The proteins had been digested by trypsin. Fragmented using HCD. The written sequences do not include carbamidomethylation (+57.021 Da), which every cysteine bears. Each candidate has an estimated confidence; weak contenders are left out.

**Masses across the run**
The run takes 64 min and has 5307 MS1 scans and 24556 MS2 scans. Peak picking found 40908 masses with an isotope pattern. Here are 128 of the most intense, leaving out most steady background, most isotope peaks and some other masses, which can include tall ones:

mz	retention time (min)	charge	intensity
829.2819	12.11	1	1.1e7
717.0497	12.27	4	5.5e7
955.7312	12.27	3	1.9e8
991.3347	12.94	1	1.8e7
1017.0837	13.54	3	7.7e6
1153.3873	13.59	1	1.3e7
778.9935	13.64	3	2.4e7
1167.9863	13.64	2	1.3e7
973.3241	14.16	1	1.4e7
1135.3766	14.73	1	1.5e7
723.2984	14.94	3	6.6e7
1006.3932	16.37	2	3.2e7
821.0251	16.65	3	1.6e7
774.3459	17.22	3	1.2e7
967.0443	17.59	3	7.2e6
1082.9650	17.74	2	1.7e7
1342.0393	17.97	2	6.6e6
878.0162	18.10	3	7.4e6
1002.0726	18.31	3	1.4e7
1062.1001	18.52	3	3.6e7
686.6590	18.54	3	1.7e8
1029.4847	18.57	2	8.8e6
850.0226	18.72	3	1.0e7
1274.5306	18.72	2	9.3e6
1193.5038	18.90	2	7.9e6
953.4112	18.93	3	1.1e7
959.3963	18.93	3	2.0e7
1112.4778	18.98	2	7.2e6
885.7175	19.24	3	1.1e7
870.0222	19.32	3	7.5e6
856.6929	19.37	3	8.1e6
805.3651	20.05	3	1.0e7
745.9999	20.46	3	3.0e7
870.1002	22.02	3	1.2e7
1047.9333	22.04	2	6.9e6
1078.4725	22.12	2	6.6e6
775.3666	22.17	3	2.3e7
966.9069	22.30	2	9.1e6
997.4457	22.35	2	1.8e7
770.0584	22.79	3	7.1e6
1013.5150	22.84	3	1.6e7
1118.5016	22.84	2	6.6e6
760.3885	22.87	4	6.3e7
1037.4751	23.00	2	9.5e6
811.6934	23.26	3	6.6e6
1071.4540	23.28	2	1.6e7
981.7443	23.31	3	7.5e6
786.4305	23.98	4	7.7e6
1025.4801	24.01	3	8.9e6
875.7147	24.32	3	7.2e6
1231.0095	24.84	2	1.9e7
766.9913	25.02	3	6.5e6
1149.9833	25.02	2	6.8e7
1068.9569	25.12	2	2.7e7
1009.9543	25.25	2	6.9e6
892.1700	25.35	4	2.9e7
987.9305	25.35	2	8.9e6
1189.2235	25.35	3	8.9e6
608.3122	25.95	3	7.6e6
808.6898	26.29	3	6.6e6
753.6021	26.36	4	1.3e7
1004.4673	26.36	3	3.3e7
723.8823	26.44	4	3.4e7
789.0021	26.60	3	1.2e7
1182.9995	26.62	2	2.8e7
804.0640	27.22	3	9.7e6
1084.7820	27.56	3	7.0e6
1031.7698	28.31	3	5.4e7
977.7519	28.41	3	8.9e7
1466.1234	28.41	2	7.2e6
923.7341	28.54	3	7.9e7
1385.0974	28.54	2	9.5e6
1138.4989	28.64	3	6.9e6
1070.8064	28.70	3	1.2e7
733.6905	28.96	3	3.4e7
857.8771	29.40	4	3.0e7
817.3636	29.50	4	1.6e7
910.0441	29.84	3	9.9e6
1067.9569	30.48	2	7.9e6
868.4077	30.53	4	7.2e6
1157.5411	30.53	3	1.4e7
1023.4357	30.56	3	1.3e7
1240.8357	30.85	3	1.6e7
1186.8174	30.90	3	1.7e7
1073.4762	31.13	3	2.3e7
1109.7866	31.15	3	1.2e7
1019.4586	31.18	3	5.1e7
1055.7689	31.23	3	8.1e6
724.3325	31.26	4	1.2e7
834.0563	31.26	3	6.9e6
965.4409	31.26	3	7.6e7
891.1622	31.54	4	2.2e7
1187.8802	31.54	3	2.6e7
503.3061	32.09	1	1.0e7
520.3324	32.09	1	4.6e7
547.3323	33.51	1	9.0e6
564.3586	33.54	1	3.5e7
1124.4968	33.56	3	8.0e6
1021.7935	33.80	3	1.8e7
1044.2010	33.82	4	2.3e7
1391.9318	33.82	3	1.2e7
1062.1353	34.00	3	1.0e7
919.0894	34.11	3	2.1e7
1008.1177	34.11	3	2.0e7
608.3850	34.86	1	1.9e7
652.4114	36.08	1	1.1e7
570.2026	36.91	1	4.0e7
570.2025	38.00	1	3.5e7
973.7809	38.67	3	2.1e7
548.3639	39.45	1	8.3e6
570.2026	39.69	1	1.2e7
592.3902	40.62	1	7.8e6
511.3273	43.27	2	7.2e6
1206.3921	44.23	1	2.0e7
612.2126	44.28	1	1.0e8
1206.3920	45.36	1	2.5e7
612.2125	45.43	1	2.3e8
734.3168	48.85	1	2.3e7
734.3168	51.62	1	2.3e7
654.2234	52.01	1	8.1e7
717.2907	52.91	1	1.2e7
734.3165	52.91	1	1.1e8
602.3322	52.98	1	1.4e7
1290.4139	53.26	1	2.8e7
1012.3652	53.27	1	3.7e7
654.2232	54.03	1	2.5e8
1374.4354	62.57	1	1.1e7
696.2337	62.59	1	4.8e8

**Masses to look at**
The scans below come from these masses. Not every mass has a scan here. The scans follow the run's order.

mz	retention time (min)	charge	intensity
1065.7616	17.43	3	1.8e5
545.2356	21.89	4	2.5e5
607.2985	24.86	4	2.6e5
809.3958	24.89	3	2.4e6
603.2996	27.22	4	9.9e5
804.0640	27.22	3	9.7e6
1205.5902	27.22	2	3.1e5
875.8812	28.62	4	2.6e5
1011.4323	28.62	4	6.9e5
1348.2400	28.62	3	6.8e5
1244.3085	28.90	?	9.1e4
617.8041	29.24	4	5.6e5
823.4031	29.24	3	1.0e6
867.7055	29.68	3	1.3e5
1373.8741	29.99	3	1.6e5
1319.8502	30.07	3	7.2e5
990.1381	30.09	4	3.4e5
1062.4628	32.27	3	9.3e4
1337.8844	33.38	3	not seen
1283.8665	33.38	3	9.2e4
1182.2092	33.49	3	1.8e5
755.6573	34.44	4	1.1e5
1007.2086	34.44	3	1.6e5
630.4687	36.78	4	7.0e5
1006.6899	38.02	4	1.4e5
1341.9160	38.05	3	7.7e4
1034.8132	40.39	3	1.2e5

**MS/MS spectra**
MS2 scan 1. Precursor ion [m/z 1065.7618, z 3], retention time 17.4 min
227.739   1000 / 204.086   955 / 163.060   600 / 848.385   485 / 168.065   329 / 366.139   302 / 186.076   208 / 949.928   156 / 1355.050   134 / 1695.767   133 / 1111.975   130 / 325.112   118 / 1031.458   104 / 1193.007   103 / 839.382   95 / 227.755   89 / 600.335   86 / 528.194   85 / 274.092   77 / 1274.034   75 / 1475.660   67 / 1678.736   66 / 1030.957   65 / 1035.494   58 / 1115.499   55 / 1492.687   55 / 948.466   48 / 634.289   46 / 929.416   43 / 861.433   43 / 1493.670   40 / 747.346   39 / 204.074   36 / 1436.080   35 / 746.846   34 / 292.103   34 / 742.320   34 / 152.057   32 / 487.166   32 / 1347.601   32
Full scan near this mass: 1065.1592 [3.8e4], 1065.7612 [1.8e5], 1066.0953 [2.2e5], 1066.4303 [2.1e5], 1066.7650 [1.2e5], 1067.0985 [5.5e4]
Hits: {"QNGSASSSSSPAGLDK carrying about 1703 Da of N-glycan of unsettled composition": "strong"}
Peak identities:
| m/z | ion |
|---|---|
| 600.335 | y6+ |
| 861.433 | y9+ |
| 948.466 | y10+ |
| 1035.494 | y11+ |
| 1347.601 | y15-NH3+ |
| 168.065 | HexNAc-2H2O |
| 186.076 | HexNAc-H2O |
| 204.086 | HexNAc |
| 366.139 | HexHexNAc |
| 528.194 | Hex2HexNAc |
| 746.846 | Y0++ |
| 848.385 | Y1++ |
| 949.928 | Y2++ |
| 1030.957 | Y3++ |
| 1111.975 | Y4++ |
| 1193.007 | Y5++ |
| 1492.687 | Y0+ |
| 1695.767 | Y1+ |
| 747.346 | Y0++ 13C |
| 1031.458 | Y3++ 13C |

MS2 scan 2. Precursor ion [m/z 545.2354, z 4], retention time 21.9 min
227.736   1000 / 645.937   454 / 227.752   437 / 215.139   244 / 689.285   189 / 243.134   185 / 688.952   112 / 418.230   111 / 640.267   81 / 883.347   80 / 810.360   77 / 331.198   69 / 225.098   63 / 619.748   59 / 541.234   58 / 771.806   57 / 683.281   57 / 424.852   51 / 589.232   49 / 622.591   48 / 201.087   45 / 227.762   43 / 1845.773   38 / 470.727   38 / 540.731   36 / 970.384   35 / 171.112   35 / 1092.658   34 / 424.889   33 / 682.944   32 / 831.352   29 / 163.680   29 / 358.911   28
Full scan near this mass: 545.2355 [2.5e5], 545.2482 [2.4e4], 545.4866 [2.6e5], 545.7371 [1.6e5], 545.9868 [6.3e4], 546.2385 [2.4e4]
Hits: {"LEAVSHTSDMHCGYGDSPSK": "strong"}
Peak identities:
| m/z | ion |
|---|---|
| 331.198 | y3+ |
| 418.230 | y4+ |
| 810.360 | y8+ |
| 970.384 | y9+ |
| 619.748 | y11++ |
| 883.347 | y16++ |
| 589.232 | y16+++ |
| 645.937 | y18+++ |
| 688.952 | y19+++ |
| 243.134 | b2+ |
| 470.727 | b9++ |
| 215.139 | a2+ |
| 540.731 | parent-H2O++++ |
| 689.285 | y19+++ 13C |

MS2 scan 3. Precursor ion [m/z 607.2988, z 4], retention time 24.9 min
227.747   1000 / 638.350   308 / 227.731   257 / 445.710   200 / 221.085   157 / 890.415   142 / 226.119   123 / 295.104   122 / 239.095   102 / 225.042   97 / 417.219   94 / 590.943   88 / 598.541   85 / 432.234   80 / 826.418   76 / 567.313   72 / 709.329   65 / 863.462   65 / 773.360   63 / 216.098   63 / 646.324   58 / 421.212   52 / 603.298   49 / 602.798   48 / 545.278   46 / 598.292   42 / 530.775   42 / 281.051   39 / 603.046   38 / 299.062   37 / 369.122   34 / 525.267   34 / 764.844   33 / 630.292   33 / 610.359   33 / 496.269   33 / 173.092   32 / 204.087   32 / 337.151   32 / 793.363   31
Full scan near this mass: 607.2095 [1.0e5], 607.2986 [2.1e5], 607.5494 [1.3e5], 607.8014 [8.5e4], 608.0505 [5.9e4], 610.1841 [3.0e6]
Hits: {"LPSPTAAPQQSASQATPM(ox)TQGQGR": "strong"}
Peak identities:
| m/z | ion |
|---|---|
| 417.219 | y4+ |
| 545.278 | y5+ |
| 646.324 | y6+ |
| 793.363 | y7+ |
| 890.415 | y8+ |
| 445.710 | y8++ |
| 567.313 | b6+ |
| 638.350 | b7+ |
| 863.462 | b9+ |
| 826.418 | y8-CH4SO+ |
| 630.292 | y12-H2O++ |
| 709.329 | y14-H2O++ |
| 773.360 | y15-H2O++ |
| 610.359 | a7+ |
| 602.798 | parent-H2O++++ |
| 603.046 | parent-NH3++++ |
| 525.267 | int. PSPTAA |
| 603.298 | parent-NH3++++ 13C |

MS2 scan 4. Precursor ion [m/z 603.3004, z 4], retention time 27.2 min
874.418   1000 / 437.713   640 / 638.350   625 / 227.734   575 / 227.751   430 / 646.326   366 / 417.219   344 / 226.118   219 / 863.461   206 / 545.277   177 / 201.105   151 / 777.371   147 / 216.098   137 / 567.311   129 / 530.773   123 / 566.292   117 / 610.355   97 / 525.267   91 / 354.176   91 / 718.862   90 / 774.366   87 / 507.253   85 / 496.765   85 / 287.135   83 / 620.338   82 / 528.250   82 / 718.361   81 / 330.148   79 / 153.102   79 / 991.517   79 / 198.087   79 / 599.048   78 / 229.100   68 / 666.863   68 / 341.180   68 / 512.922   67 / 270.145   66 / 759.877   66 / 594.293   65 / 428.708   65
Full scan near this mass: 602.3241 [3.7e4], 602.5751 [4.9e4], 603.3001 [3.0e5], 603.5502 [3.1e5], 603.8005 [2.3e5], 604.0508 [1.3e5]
Relative to scan 3, the neutral mass is about 15.99 Da lighter. The peaks in common include that scan's b6+, b7+, b9+, y4+, y5+ and y6+. Moved by the same mass, divided by the ion's charge: scan 3's y7+ to 777.371, y8+ to 874.418, y8++ to 437.713.
Hits: {"LPSPTAAPQQSASQATPMTQGQGR": "strong"}
Peak identities:
| m/z | ion |
|---|---|
| 417.219 | y4+ |
| 545.277 | y5+ |
| 646.326 | y6+ |
| 777.371 | y7+ |
| 874.418 | y8+ |
| 437.713 | y8++ |
| 774.366 | y15++ |
| 567.311 | b6+ |
| 638.350 | b7+ |
| 863.461 | b9+ |
| 991.517 | b10+ |
| 528.250 | y5-NH3+ |
| 428.708 | y8-H2O++ |
| 620.338 | b7-H2O+ |
| 610.355 | a7+ |
| 599.048 | parent-NH3++++ |
| 198.087 | int. QS-H2O |
| 201.105 | int. PM-CO |
| 216.098 | int. QS |
| 226.118 | int. PQ |
| 229.100 | int. PM |
| 270.145 | int. PTA |
| 287.135 | int. QSA |
| 330.148 | int. TPM |
| 341.180 | int. PTAA |
| 354.176 | int. PQQ |
| 525.267 | int. PSPTAA |
| 566.292 | int. PTAAPQ |

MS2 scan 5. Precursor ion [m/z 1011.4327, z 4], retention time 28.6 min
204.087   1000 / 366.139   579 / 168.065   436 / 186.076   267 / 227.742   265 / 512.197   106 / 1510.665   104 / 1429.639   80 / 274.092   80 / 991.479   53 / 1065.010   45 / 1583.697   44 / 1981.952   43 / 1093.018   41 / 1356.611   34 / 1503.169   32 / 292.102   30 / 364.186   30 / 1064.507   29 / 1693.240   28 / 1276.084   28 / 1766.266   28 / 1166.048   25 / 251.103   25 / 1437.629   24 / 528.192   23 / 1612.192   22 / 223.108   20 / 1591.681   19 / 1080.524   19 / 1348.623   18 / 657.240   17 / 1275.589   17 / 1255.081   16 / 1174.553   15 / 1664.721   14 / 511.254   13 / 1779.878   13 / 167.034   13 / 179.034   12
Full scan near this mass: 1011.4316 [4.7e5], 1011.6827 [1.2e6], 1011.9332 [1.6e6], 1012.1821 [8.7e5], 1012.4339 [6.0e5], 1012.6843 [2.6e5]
Hits: {"SYIFIYDGNKN(HexNAc5Hex5Fuc1NeuAc1)STTR with an M+1 precursor": "strong"}
Peak identities:
| m/z | ion |
|---|---|
| 251.103 | b2+ |
| 364.186 | b3+ |
| 511.254 | b4+ |
| 223.108 | a2+ |
| 168.065 | HexNAc-2H2O |
| 186.076 | HexNAc-H2O |
| 204.087 | HexNAc |
| 274.092 | NeuAc-H2O |
| 292.102 | NeuAc |
| 366.139 | HexHexNAc |
| 512.197 | HexHexNAcFuc |
| 528.192 | Hex2HexNAc |
| 657.240 | HexHexNAcNeuAc |
| 991.479 | Y1++ |
| 1064.507 | Y1+Fuc++ |
| 1093.018 | Y2++ |
| 1166.048 | Y2+Fuc++ |
| 1255.081 | Y4++ |
| 1981.952 | Y1+ |
| 1065.010 | Y1+Fuc++ 13C |

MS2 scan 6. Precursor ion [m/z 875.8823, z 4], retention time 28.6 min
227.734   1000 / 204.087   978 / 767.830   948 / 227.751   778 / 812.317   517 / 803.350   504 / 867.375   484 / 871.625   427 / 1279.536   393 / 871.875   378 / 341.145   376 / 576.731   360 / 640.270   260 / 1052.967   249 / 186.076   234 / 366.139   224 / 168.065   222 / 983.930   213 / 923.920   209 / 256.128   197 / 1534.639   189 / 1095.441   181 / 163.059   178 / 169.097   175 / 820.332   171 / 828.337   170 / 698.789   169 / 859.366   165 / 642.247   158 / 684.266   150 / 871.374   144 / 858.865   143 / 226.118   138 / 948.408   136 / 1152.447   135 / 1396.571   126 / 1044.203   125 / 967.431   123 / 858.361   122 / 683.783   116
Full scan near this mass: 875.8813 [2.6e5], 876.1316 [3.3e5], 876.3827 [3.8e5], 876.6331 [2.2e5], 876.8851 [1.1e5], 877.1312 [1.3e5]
Hits: {"AN(deam)GHSTDQPQDMLGNSLQAPASPSSSTSSHCSSR": "moderate"}
Peak identities:
| m/z | ion |
|---|---|
| 820.332 | y7+ |
| 1095.441 | y10+ |
| 1279.536 | y12+ |
| 640.270 | y12++ |
| 683.783 | y13++ |
| 1534.639 | y15+ |
| 767.830 | y15++ |
| 803.350 | y16++ |
| 867.375 | y17++ |
| 923.920 | y18++ |
| 967.431 | y19++ |
| 1052.967 | y21++ |
| 684.266 | b7+ |
| 812.317 | b8+ |
| 1152.447 | b11+ |
| 576.731 | b11++ |
| 642.247 | b12++ |
| 1396.571 | b13+ |
| 698.789 | b13++ |
| 948.408 | b18++ |
| 983.930 | b19++ |
| 858.361 | y17-H2O++ |
| 858.865 | y17-NH3++ |
| 871.374 | parent-H2O++++ |
| 871.625 | parent-NH3++++ |
| 169.097 | int. AP |
| 226.118 | int. QP |
| 256.128 | int. PAS |
| 341.145 | int. DQP |
| 859.366 | y17-NH3++ 13C |
| 871.875 | parent-NH3++++ 13C |

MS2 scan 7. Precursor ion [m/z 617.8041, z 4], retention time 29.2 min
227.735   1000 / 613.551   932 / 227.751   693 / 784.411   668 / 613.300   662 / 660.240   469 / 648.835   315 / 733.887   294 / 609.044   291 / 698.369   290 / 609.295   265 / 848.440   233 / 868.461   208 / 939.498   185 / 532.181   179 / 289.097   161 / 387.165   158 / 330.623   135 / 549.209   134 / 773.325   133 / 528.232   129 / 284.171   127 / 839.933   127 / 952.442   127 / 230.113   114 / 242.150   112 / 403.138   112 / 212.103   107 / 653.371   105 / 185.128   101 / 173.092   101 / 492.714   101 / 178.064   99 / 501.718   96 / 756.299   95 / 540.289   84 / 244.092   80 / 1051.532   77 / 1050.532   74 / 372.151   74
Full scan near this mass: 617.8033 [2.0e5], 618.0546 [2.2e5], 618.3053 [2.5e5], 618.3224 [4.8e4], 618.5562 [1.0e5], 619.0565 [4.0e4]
Hits: {"CQNEQLQTAVTQQASQIQQHK": "very strong"}
Peak identities:
| m/z | ion |
|---|---|
| 284.171 | y2+ |
| 540.289 | y4+ |
| 653.371 | y5+ |
| 868.461 | y7+ |
| 939.498 | y8+ |
| 648.835 | y11++ |
| 698.369 | y12++ |
| 733.887 | y13++ |
| 784.411 | y14++ |
| 848.440 | y15++ |
| 289.097 | b2+ |
| 403.138 | b3+ |
| 532.181 | b4+ |
| 660.240 | b5+ |
| 773.325 | b6+ |
| 1050.532 | y9-NH3+ |
| 839.933 | y15-NH3++ |
| 756.299 | b6-NH3+ |
| 613.300 | parent-H2O++++ |
| 613.551 | parent-NH3++++ |
| 173.092 | int. TA |
| 212.103 | int. QT-H2O |
| 230.113 | int. QT |
| 242.150 | int. QL |
| 244.092 | int. NE |
| 372.151 | int. QNE |
| 1051.532 | y9-NH3+ 13C |

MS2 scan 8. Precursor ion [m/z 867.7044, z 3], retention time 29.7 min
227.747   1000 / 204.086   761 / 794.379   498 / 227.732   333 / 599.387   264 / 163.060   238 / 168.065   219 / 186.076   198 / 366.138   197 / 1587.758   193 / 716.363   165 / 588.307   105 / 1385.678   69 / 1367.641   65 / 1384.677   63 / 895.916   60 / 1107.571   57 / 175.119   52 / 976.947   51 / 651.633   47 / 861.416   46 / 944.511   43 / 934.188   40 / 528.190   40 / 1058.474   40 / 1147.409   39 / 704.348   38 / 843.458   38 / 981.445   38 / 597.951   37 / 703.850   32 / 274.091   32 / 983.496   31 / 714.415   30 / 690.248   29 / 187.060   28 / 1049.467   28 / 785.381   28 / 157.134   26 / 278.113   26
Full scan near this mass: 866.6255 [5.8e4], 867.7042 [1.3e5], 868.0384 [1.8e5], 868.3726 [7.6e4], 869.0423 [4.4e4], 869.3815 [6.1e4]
Hits: {"YN(HexNAc2Hex5)YTEDPTILR": "strong"}
Peak identities:
| m/z | ion |
|---|---|
| 175.119 | y1+ |
| 599.387 | y5+ |
| 714.415 | y6+ |
| 843.458 | y7+ |
| 944.511 | y8+ |
| 1107.571 | y9+ |
| 278.113 | b2+ |
| 168.065 | HexNAc-2H2O |
| 186.076 | HexNAc-H2O |
| 204.086 | HexNAc |
| 366.138 | HexHexNAc |
| 528.190 | Hex2HexNAc |
| 651.633 | Y3+++ |
| 794.379 | Y1++ |
| 895.916 | Y2++ |
| 976.947 | Y3++ |
| 1384.677 | Y0+ |
| 1587.758 | Y1+ |
| 1385.678 | Y0+ 13C |

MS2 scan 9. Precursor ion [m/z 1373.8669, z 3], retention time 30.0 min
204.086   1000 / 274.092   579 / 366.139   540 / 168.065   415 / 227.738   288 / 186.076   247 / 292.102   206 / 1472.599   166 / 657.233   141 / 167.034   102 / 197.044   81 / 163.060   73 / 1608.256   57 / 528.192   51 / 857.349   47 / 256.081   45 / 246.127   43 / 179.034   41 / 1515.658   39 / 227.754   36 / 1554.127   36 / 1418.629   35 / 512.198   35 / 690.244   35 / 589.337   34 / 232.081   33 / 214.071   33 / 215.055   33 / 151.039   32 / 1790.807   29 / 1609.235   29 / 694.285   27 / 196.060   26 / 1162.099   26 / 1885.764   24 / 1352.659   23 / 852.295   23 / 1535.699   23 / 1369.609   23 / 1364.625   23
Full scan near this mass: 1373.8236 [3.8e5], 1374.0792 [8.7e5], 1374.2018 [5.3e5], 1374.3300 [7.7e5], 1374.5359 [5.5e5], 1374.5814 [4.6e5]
Hits: none found

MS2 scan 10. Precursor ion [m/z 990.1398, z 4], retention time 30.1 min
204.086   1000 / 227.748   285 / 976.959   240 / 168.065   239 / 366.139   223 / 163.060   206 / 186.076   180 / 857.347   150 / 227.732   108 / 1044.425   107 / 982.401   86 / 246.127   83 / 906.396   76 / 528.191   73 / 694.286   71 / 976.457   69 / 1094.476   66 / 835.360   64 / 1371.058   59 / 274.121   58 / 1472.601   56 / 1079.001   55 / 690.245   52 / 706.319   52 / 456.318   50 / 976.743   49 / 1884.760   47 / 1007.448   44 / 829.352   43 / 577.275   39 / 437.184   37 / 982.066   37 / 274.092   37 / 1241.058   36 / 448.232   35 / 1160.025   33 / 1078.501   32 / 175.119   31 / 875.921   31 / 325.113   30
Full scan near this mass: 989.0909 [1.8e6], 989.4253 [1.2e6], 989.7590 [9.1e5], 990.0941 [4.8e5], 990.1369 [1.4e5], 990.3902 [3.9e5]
Hits: {"CLYGEAYPSCSSGN(HexNAc2Hex5)TSTAEEELCR": "strong"}
Peak identities:
| m/z | ion |
|---|---|
| 175.119 | y1+ |
| 448.232 | y3+ |
| 577.275 | y4+ |
| 706.319 | y5+ |
| 835.360 | y6+ |
| 906.396 | y7+ |
| 1007.448 | y8+ |
| 1094.476 | y9+ |
| 1884.760 | y17+ |
| 274.121 | b2+ |
| 437.184 | b3+ |
| 694.286 | b6+ |
| 857.347 | b7+ |
| 246.127 | a2+ |
| 829.352 | a7+ |
| 168.065 | HexNAc-2H2O |
| 186.076 | HexNAc-H2O |
| 204.086 | HexNAc |
| 366.139 | HexHexNAc |
| 528.191 | Hex2HexNAc |
| 982.066 | Y1+++ |
| 1371.058 | Y0++ |
| 1472.601 | Y1++ |
| 982.401 | Y1+++ 13C |

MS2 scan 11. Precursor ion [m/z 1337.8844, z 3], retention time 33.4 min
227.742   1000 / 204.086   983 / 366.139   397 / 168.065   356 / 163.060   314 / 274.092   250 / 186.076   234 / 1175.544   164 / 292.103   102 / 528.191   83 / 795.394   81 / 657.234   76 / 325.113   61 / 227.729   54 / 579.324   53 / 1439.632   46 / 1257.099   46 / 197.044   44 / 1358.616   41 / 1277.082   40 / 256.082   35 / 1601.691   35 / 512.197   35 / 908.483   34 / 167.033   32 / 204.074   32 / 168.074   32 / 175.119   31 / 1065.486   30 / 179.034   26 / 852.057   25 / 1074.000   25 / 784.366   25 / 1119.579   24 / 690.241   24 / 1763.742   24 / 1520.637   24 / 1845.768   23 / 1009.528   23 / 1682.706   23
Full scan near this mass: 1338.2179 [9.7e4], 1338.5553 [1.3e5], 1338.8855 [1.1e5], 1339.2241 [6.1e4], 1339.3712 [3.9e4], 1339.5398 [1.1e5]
Hits: {"LEDFNYNNQTITDQIYR carrying about 1865 Da of N-glycan of unsettled composition": "strong"}
Peak identities:
| m/z | ion |
|---|---|
| 175.119 | y1+ |
| 579.324 | y4+ |
| 795.394 | y6+ |
| 908.483 | y7+ |
| 1009.528 | y8+ |
| 1119.579 | y9-H2O+ |
| 168.065 | HexNAc-2H2O |
| 186.076 | HexNAc-H2O |
| 204.086 | HexNAc |
| 366.139 | HexHexNAc |
| 528.191 | Hex2HexNAc |
| 1074.000 | Y0++ |
| 1175.544 | Y1++ |
| 1277.082 | Y2++ |

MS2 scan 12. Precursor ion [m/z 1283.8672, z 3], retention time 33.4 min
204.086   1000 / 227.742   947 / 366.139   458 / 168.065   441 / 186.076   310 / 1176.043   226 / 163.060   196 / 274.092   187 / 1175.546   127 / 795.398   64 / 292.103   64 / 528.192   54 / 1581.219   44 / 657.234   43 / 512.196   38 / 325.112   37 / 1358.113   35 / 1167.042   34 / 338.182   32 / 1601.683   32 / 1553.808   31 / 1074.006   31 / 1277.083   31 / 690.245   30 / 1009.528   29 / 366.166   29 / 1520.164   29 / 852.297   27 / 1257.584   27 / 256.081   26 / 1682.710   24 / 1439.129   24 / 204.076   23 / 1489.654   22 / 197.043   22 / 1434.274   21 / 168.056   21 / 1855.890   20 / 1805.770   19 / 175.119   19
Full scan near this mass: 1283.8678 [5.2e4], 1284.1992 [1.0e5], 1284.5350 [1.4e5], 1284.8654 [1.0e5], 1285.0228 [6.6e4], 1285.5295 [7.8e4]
Hits: {"LEDFNYNNQTITDQIYR carrying about 1703 Da of N-glycan of unsettled composition": "strong"}
Peak identities:
| m/z | ion |
|---|---|
| 175.119 | y1+ |
| 338.182 | y2+ |
| 795.398 | y6+ |
| 1009.528 | y8+ |
| 168.065 | HexNAc-2H2O |
| 186.076 | HexNAc-H2O |
| 204.086 | HexNAc |
| 366.139 | HexHexNAc |
| 528.192 | Hex2HexNAc |
| 1074.006 | Y0++ |
| 1175.546 | Y1++ |
| 1277.083 | Y2++ |
| 1358.113 | Y3++ |
| 1439.129 | Y4++ |
| 1520.164 | Y5++ |
| 1176.043 | Y1++ 13C |

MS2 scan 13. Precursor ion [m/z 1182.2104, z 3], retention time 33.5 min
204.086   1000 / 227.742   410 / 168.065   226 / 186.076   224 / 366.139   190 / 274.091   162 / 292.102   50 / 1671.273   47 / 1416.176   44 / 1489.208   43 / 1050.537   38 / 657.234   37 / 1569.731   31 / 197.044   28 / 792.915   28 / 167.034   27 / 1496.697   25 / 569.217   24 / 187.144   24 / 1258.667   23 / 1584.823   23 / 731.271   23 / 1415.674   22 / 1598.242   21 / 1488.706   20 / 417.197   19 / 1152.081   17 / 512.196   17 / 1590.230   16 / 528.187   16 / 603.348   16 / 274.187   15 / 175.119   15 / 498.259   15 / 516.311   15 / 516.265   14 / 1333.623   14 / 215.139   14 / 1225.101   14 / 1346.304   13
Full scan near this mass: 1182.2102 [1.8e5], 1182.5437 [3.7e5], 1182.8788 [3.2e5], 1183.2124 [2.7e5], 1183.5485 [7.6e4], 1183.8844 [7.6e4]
Hits: {"TLSDVPSAAPQNLSLEVR with an N-glycan of about 1648 Da, composition not settled": "strong"}
Peak identities:
| m/z | ion |
|---|---|
| 175.119 | y1+ |
| 274.187 | y2+ |
| 516.311 | y4+ |
| 603.348 | y5+ |
| 215.139 | b2+ |
| 417.197 | b4+ |
| 516.265 | b5+ |
| 498.259 | b5-H2O+ |
| 187.144 | a2+ |
| 168.065 | HexNAc-2H2O |
| 186.076 | HexNAc-H2O |
| 204.086 | HexNAc |
| 366.139 | HexHexNAc |
| 512.196 | HexHexNAcFuc |
| 528.187 | Hex2HexNAc |
| 1050.537 | Y1++ |
| 1152.081 | Y2++ |
| 1225.101 | Y2+Fuc++ |

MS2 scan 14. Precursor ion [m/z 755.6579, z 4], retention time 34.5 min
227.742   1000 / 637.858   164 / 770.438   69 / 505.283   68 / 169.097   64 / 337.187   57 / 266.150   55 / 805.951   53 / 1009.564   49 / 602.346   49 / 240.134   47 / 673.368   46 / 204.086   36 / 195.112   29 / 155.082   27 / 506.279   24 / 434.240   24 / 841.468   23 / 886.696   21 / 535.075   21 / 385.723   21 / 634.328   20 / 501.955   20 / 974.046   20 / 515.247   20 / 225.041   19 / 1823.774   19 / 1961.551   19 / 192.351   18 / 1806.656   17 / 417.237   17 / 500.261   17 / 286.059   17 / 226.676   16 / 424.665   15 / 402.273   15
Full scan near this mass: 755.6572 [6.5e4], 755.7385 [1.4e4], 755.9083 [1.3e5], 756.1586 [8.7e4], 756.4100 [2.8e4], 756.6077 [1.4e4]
Hits: {"EAASGVTVTVTGPPAAPAPAPPAPAAPAPGTLSK": "strong"}
Peak identities:
| m/z | ion |
|---|---|
| 602.346 | y6+ |
| 770.438 | y8+ |
| 385.723 | y8++ |
| 841.468 | y9+ |
| 1009.564 | y11+ |
| 505.283 | y11++ |
| 637.858 | y14++ |
| 673.368 | y15++ |
| 805.951 | y18++ |
| 974.046 | y22++ |
| 515.247 | b6+ |
| 240.134 | int. PAA |
| 266.150 | int. PPA |
| 337.187 | int. PPAA |
| 434.240 | int. PPAAP |

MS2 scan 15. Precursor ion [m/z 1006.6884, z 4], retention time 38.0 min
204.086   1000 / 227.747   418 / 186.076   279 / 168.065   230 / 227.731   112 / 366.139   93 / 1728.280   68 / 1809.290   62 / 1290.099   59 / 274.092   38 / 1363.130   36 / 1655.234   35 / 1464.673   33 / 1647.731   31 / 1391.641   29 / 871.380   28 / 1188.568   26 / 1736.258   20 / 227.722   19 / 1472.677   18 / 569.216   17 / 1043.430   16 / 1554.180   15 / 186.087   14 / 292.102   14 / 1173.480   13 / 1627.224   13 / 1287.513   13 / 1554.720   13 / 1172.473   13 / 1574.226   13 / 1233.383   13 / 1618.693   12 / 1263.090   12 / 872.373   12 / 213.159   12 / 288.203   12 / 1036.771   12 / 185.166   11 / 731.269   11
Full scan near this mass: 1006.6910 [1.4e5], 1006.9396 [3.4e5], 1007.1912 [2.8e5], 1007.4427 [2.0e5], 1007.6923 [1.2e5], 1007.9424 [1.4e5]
Hits: {"VLTLANFTTKDEGDYMCELR carrying about 1648 Da of N-glycan of unsettled composition": "strong"}
Peak identities:
| m/z | ion |
|---|---|
| 288.203 | y2+ |
| 871.380 | y6+ |
| 1043.430 | y8+ |
| 1172.473 | y9+ |
| 213.159 | b2+ |
| 185.166 | a2+ |
| 168.065 | HexNAc-2H2O |
| 186.076 | HexNAc-H2O |
| 204.086 | HexNAc |
| 366.139 | HexHexNAc |
| 1188.568 | Y0++ |
| 1290.099 | Y1++ |
| 1363.130 | Y1+Fuc++ |
| 1391.641 | Y2++ |
| 1464.673 | Y2+Fuc++ |
| 1472.677 | Y3++ |
| 186.087 | int. AN |
| 1173.480 | y9+ 13C |

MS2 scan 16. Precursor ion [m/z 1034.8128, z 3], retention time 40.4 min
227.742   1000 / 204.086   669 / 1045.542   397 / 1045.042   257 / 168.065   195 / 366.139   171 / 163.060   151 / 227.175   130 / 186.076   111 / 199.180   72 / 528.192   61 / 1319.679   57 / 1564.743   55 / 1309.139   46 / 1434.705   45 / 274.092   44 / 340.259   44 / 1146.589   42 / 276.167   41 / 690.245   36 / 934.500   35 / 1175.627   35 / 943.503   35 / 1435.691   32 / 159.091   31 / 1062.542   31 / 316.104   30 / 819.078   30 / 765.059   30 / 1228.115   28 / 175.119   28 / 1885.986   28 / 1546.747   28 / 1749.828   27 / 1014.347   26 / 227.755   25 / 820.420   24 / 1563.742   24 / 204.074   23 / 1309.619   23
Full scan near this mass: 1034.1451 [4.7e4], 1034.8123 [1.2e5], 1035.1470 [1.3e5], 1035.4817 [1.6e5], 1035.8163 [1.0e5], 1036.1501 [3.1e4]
Hits: {"ILIWEDGSLEINN(HexNAc2Hex5)ITR": "strong"}
Peak identities:
| m/z | ion |
|---|---|
| 175.119 | y1+ |
| 276.167 | y2+ |
| 1546.747 | y13+ |
| 227.175 | b2+ |
| 340.259 | b3+ |
| 199.180 | a2+ |
| 168.065 | HexNAc-2H2O |
| 186.076 | HexNAc-H2O |
| 204.086 | HexNAc |
| 366.139 | HexHexNAc |
| 528.192 | Hex2HexNAc |
| 943.503 | Y0++ |
| 1045.042 | Y1++ |
| 1146.589 | Y2++ |
| 1885.986 | Y0+ |
| 159.091 | imm. W |
| 1045.542 | Y1++ 13C |

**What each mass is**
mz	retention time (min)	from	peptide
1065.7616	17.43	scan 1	QNGSASSSSSPAGLDK, glycosylated (about 1703 Da of glycan, composition uncertain)
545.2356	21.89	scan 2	LEAVSHTSDMHCGYGDSPSK
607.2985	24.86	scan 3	LPSPTAAPQQSASQATPM(ox)TQGQGR
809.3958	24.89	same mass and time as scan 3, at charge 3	LPSPTAAPQQSASQATPM(ox)TQGQGR
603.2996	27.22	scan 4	LPSPTAAPQQSASQATPMTQGQGR
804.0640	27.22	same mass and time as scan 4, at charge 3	LPSPTAAPQQSASQATPMTQGQGR
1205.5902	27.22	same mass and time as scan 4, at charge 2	LPSPTAAPQQSASQATPMTQGQGR
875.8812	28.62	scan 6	AN(deam)GHSTDQPQDMLGNSLQAPASPSSSTSSHCSSR (uncertain)
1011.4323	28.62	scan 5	SYIFIYDGNKN(HexNAc5Hex5Fuc1NeuAc1)STTR with an M+1 precursor
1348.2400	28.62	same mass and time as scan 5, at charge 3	SYIFIYDGNKN(HexNAc5Hex5Fuc1NeuAc1)STTR with an M+1 precursor
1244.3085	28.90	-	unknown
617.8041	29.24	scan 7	CQNEQLQTAVTQQASQIQQHK
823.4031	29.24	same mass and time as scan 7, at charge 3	CQNEQLQTAVTQQASQIQQHK
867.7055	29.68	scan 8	YN(HexNAc2Hex5)YTEDPTILR
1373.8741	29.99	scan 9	unknown
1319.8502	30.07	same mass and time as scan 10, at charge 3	CLYGEAYPSCSSGN(HexNAc2Hex5)TSTAEEELCR
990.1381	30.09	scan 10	CLYGEAYPSCSSGN(HexNAc2Hex5)TSTAEEELCR
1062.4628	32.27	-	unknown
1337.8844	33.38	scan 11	LEDFNYNNQTITDQIYR, glycosylated (about 1865 Da of glycan, composition uncertain)
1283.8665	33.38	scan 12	LEDFNYNNQTITDQIYR with an N-glycan of about 1703 Da, composition not settled
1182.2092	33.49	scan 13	TLSDVPSAAPQNLSLEVR with an N-glycan of about 1648 Da, composition not settled
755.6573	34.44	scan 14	EAASGVTVTVTGPPAAPAPAPPAPAAPAPGTLSK
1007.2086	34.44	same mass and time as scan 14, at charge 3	EAASGVTVTVTGPPAAPAPAPPAPAAPAPGTLSK
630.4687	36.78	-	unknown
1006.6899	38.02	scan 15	VLTLANFTTKDEGDYMCELR with an N-glycan of about 1648 Da, composition not settled
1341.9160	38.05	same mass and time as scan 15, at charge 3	VLTLANFTTKDEGDYMCELR carrying about 1648 Da of N-glycan of unsettled composition
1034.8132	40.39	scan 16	ILIWEDGSLEINN(HexNAc2Hex5)ITR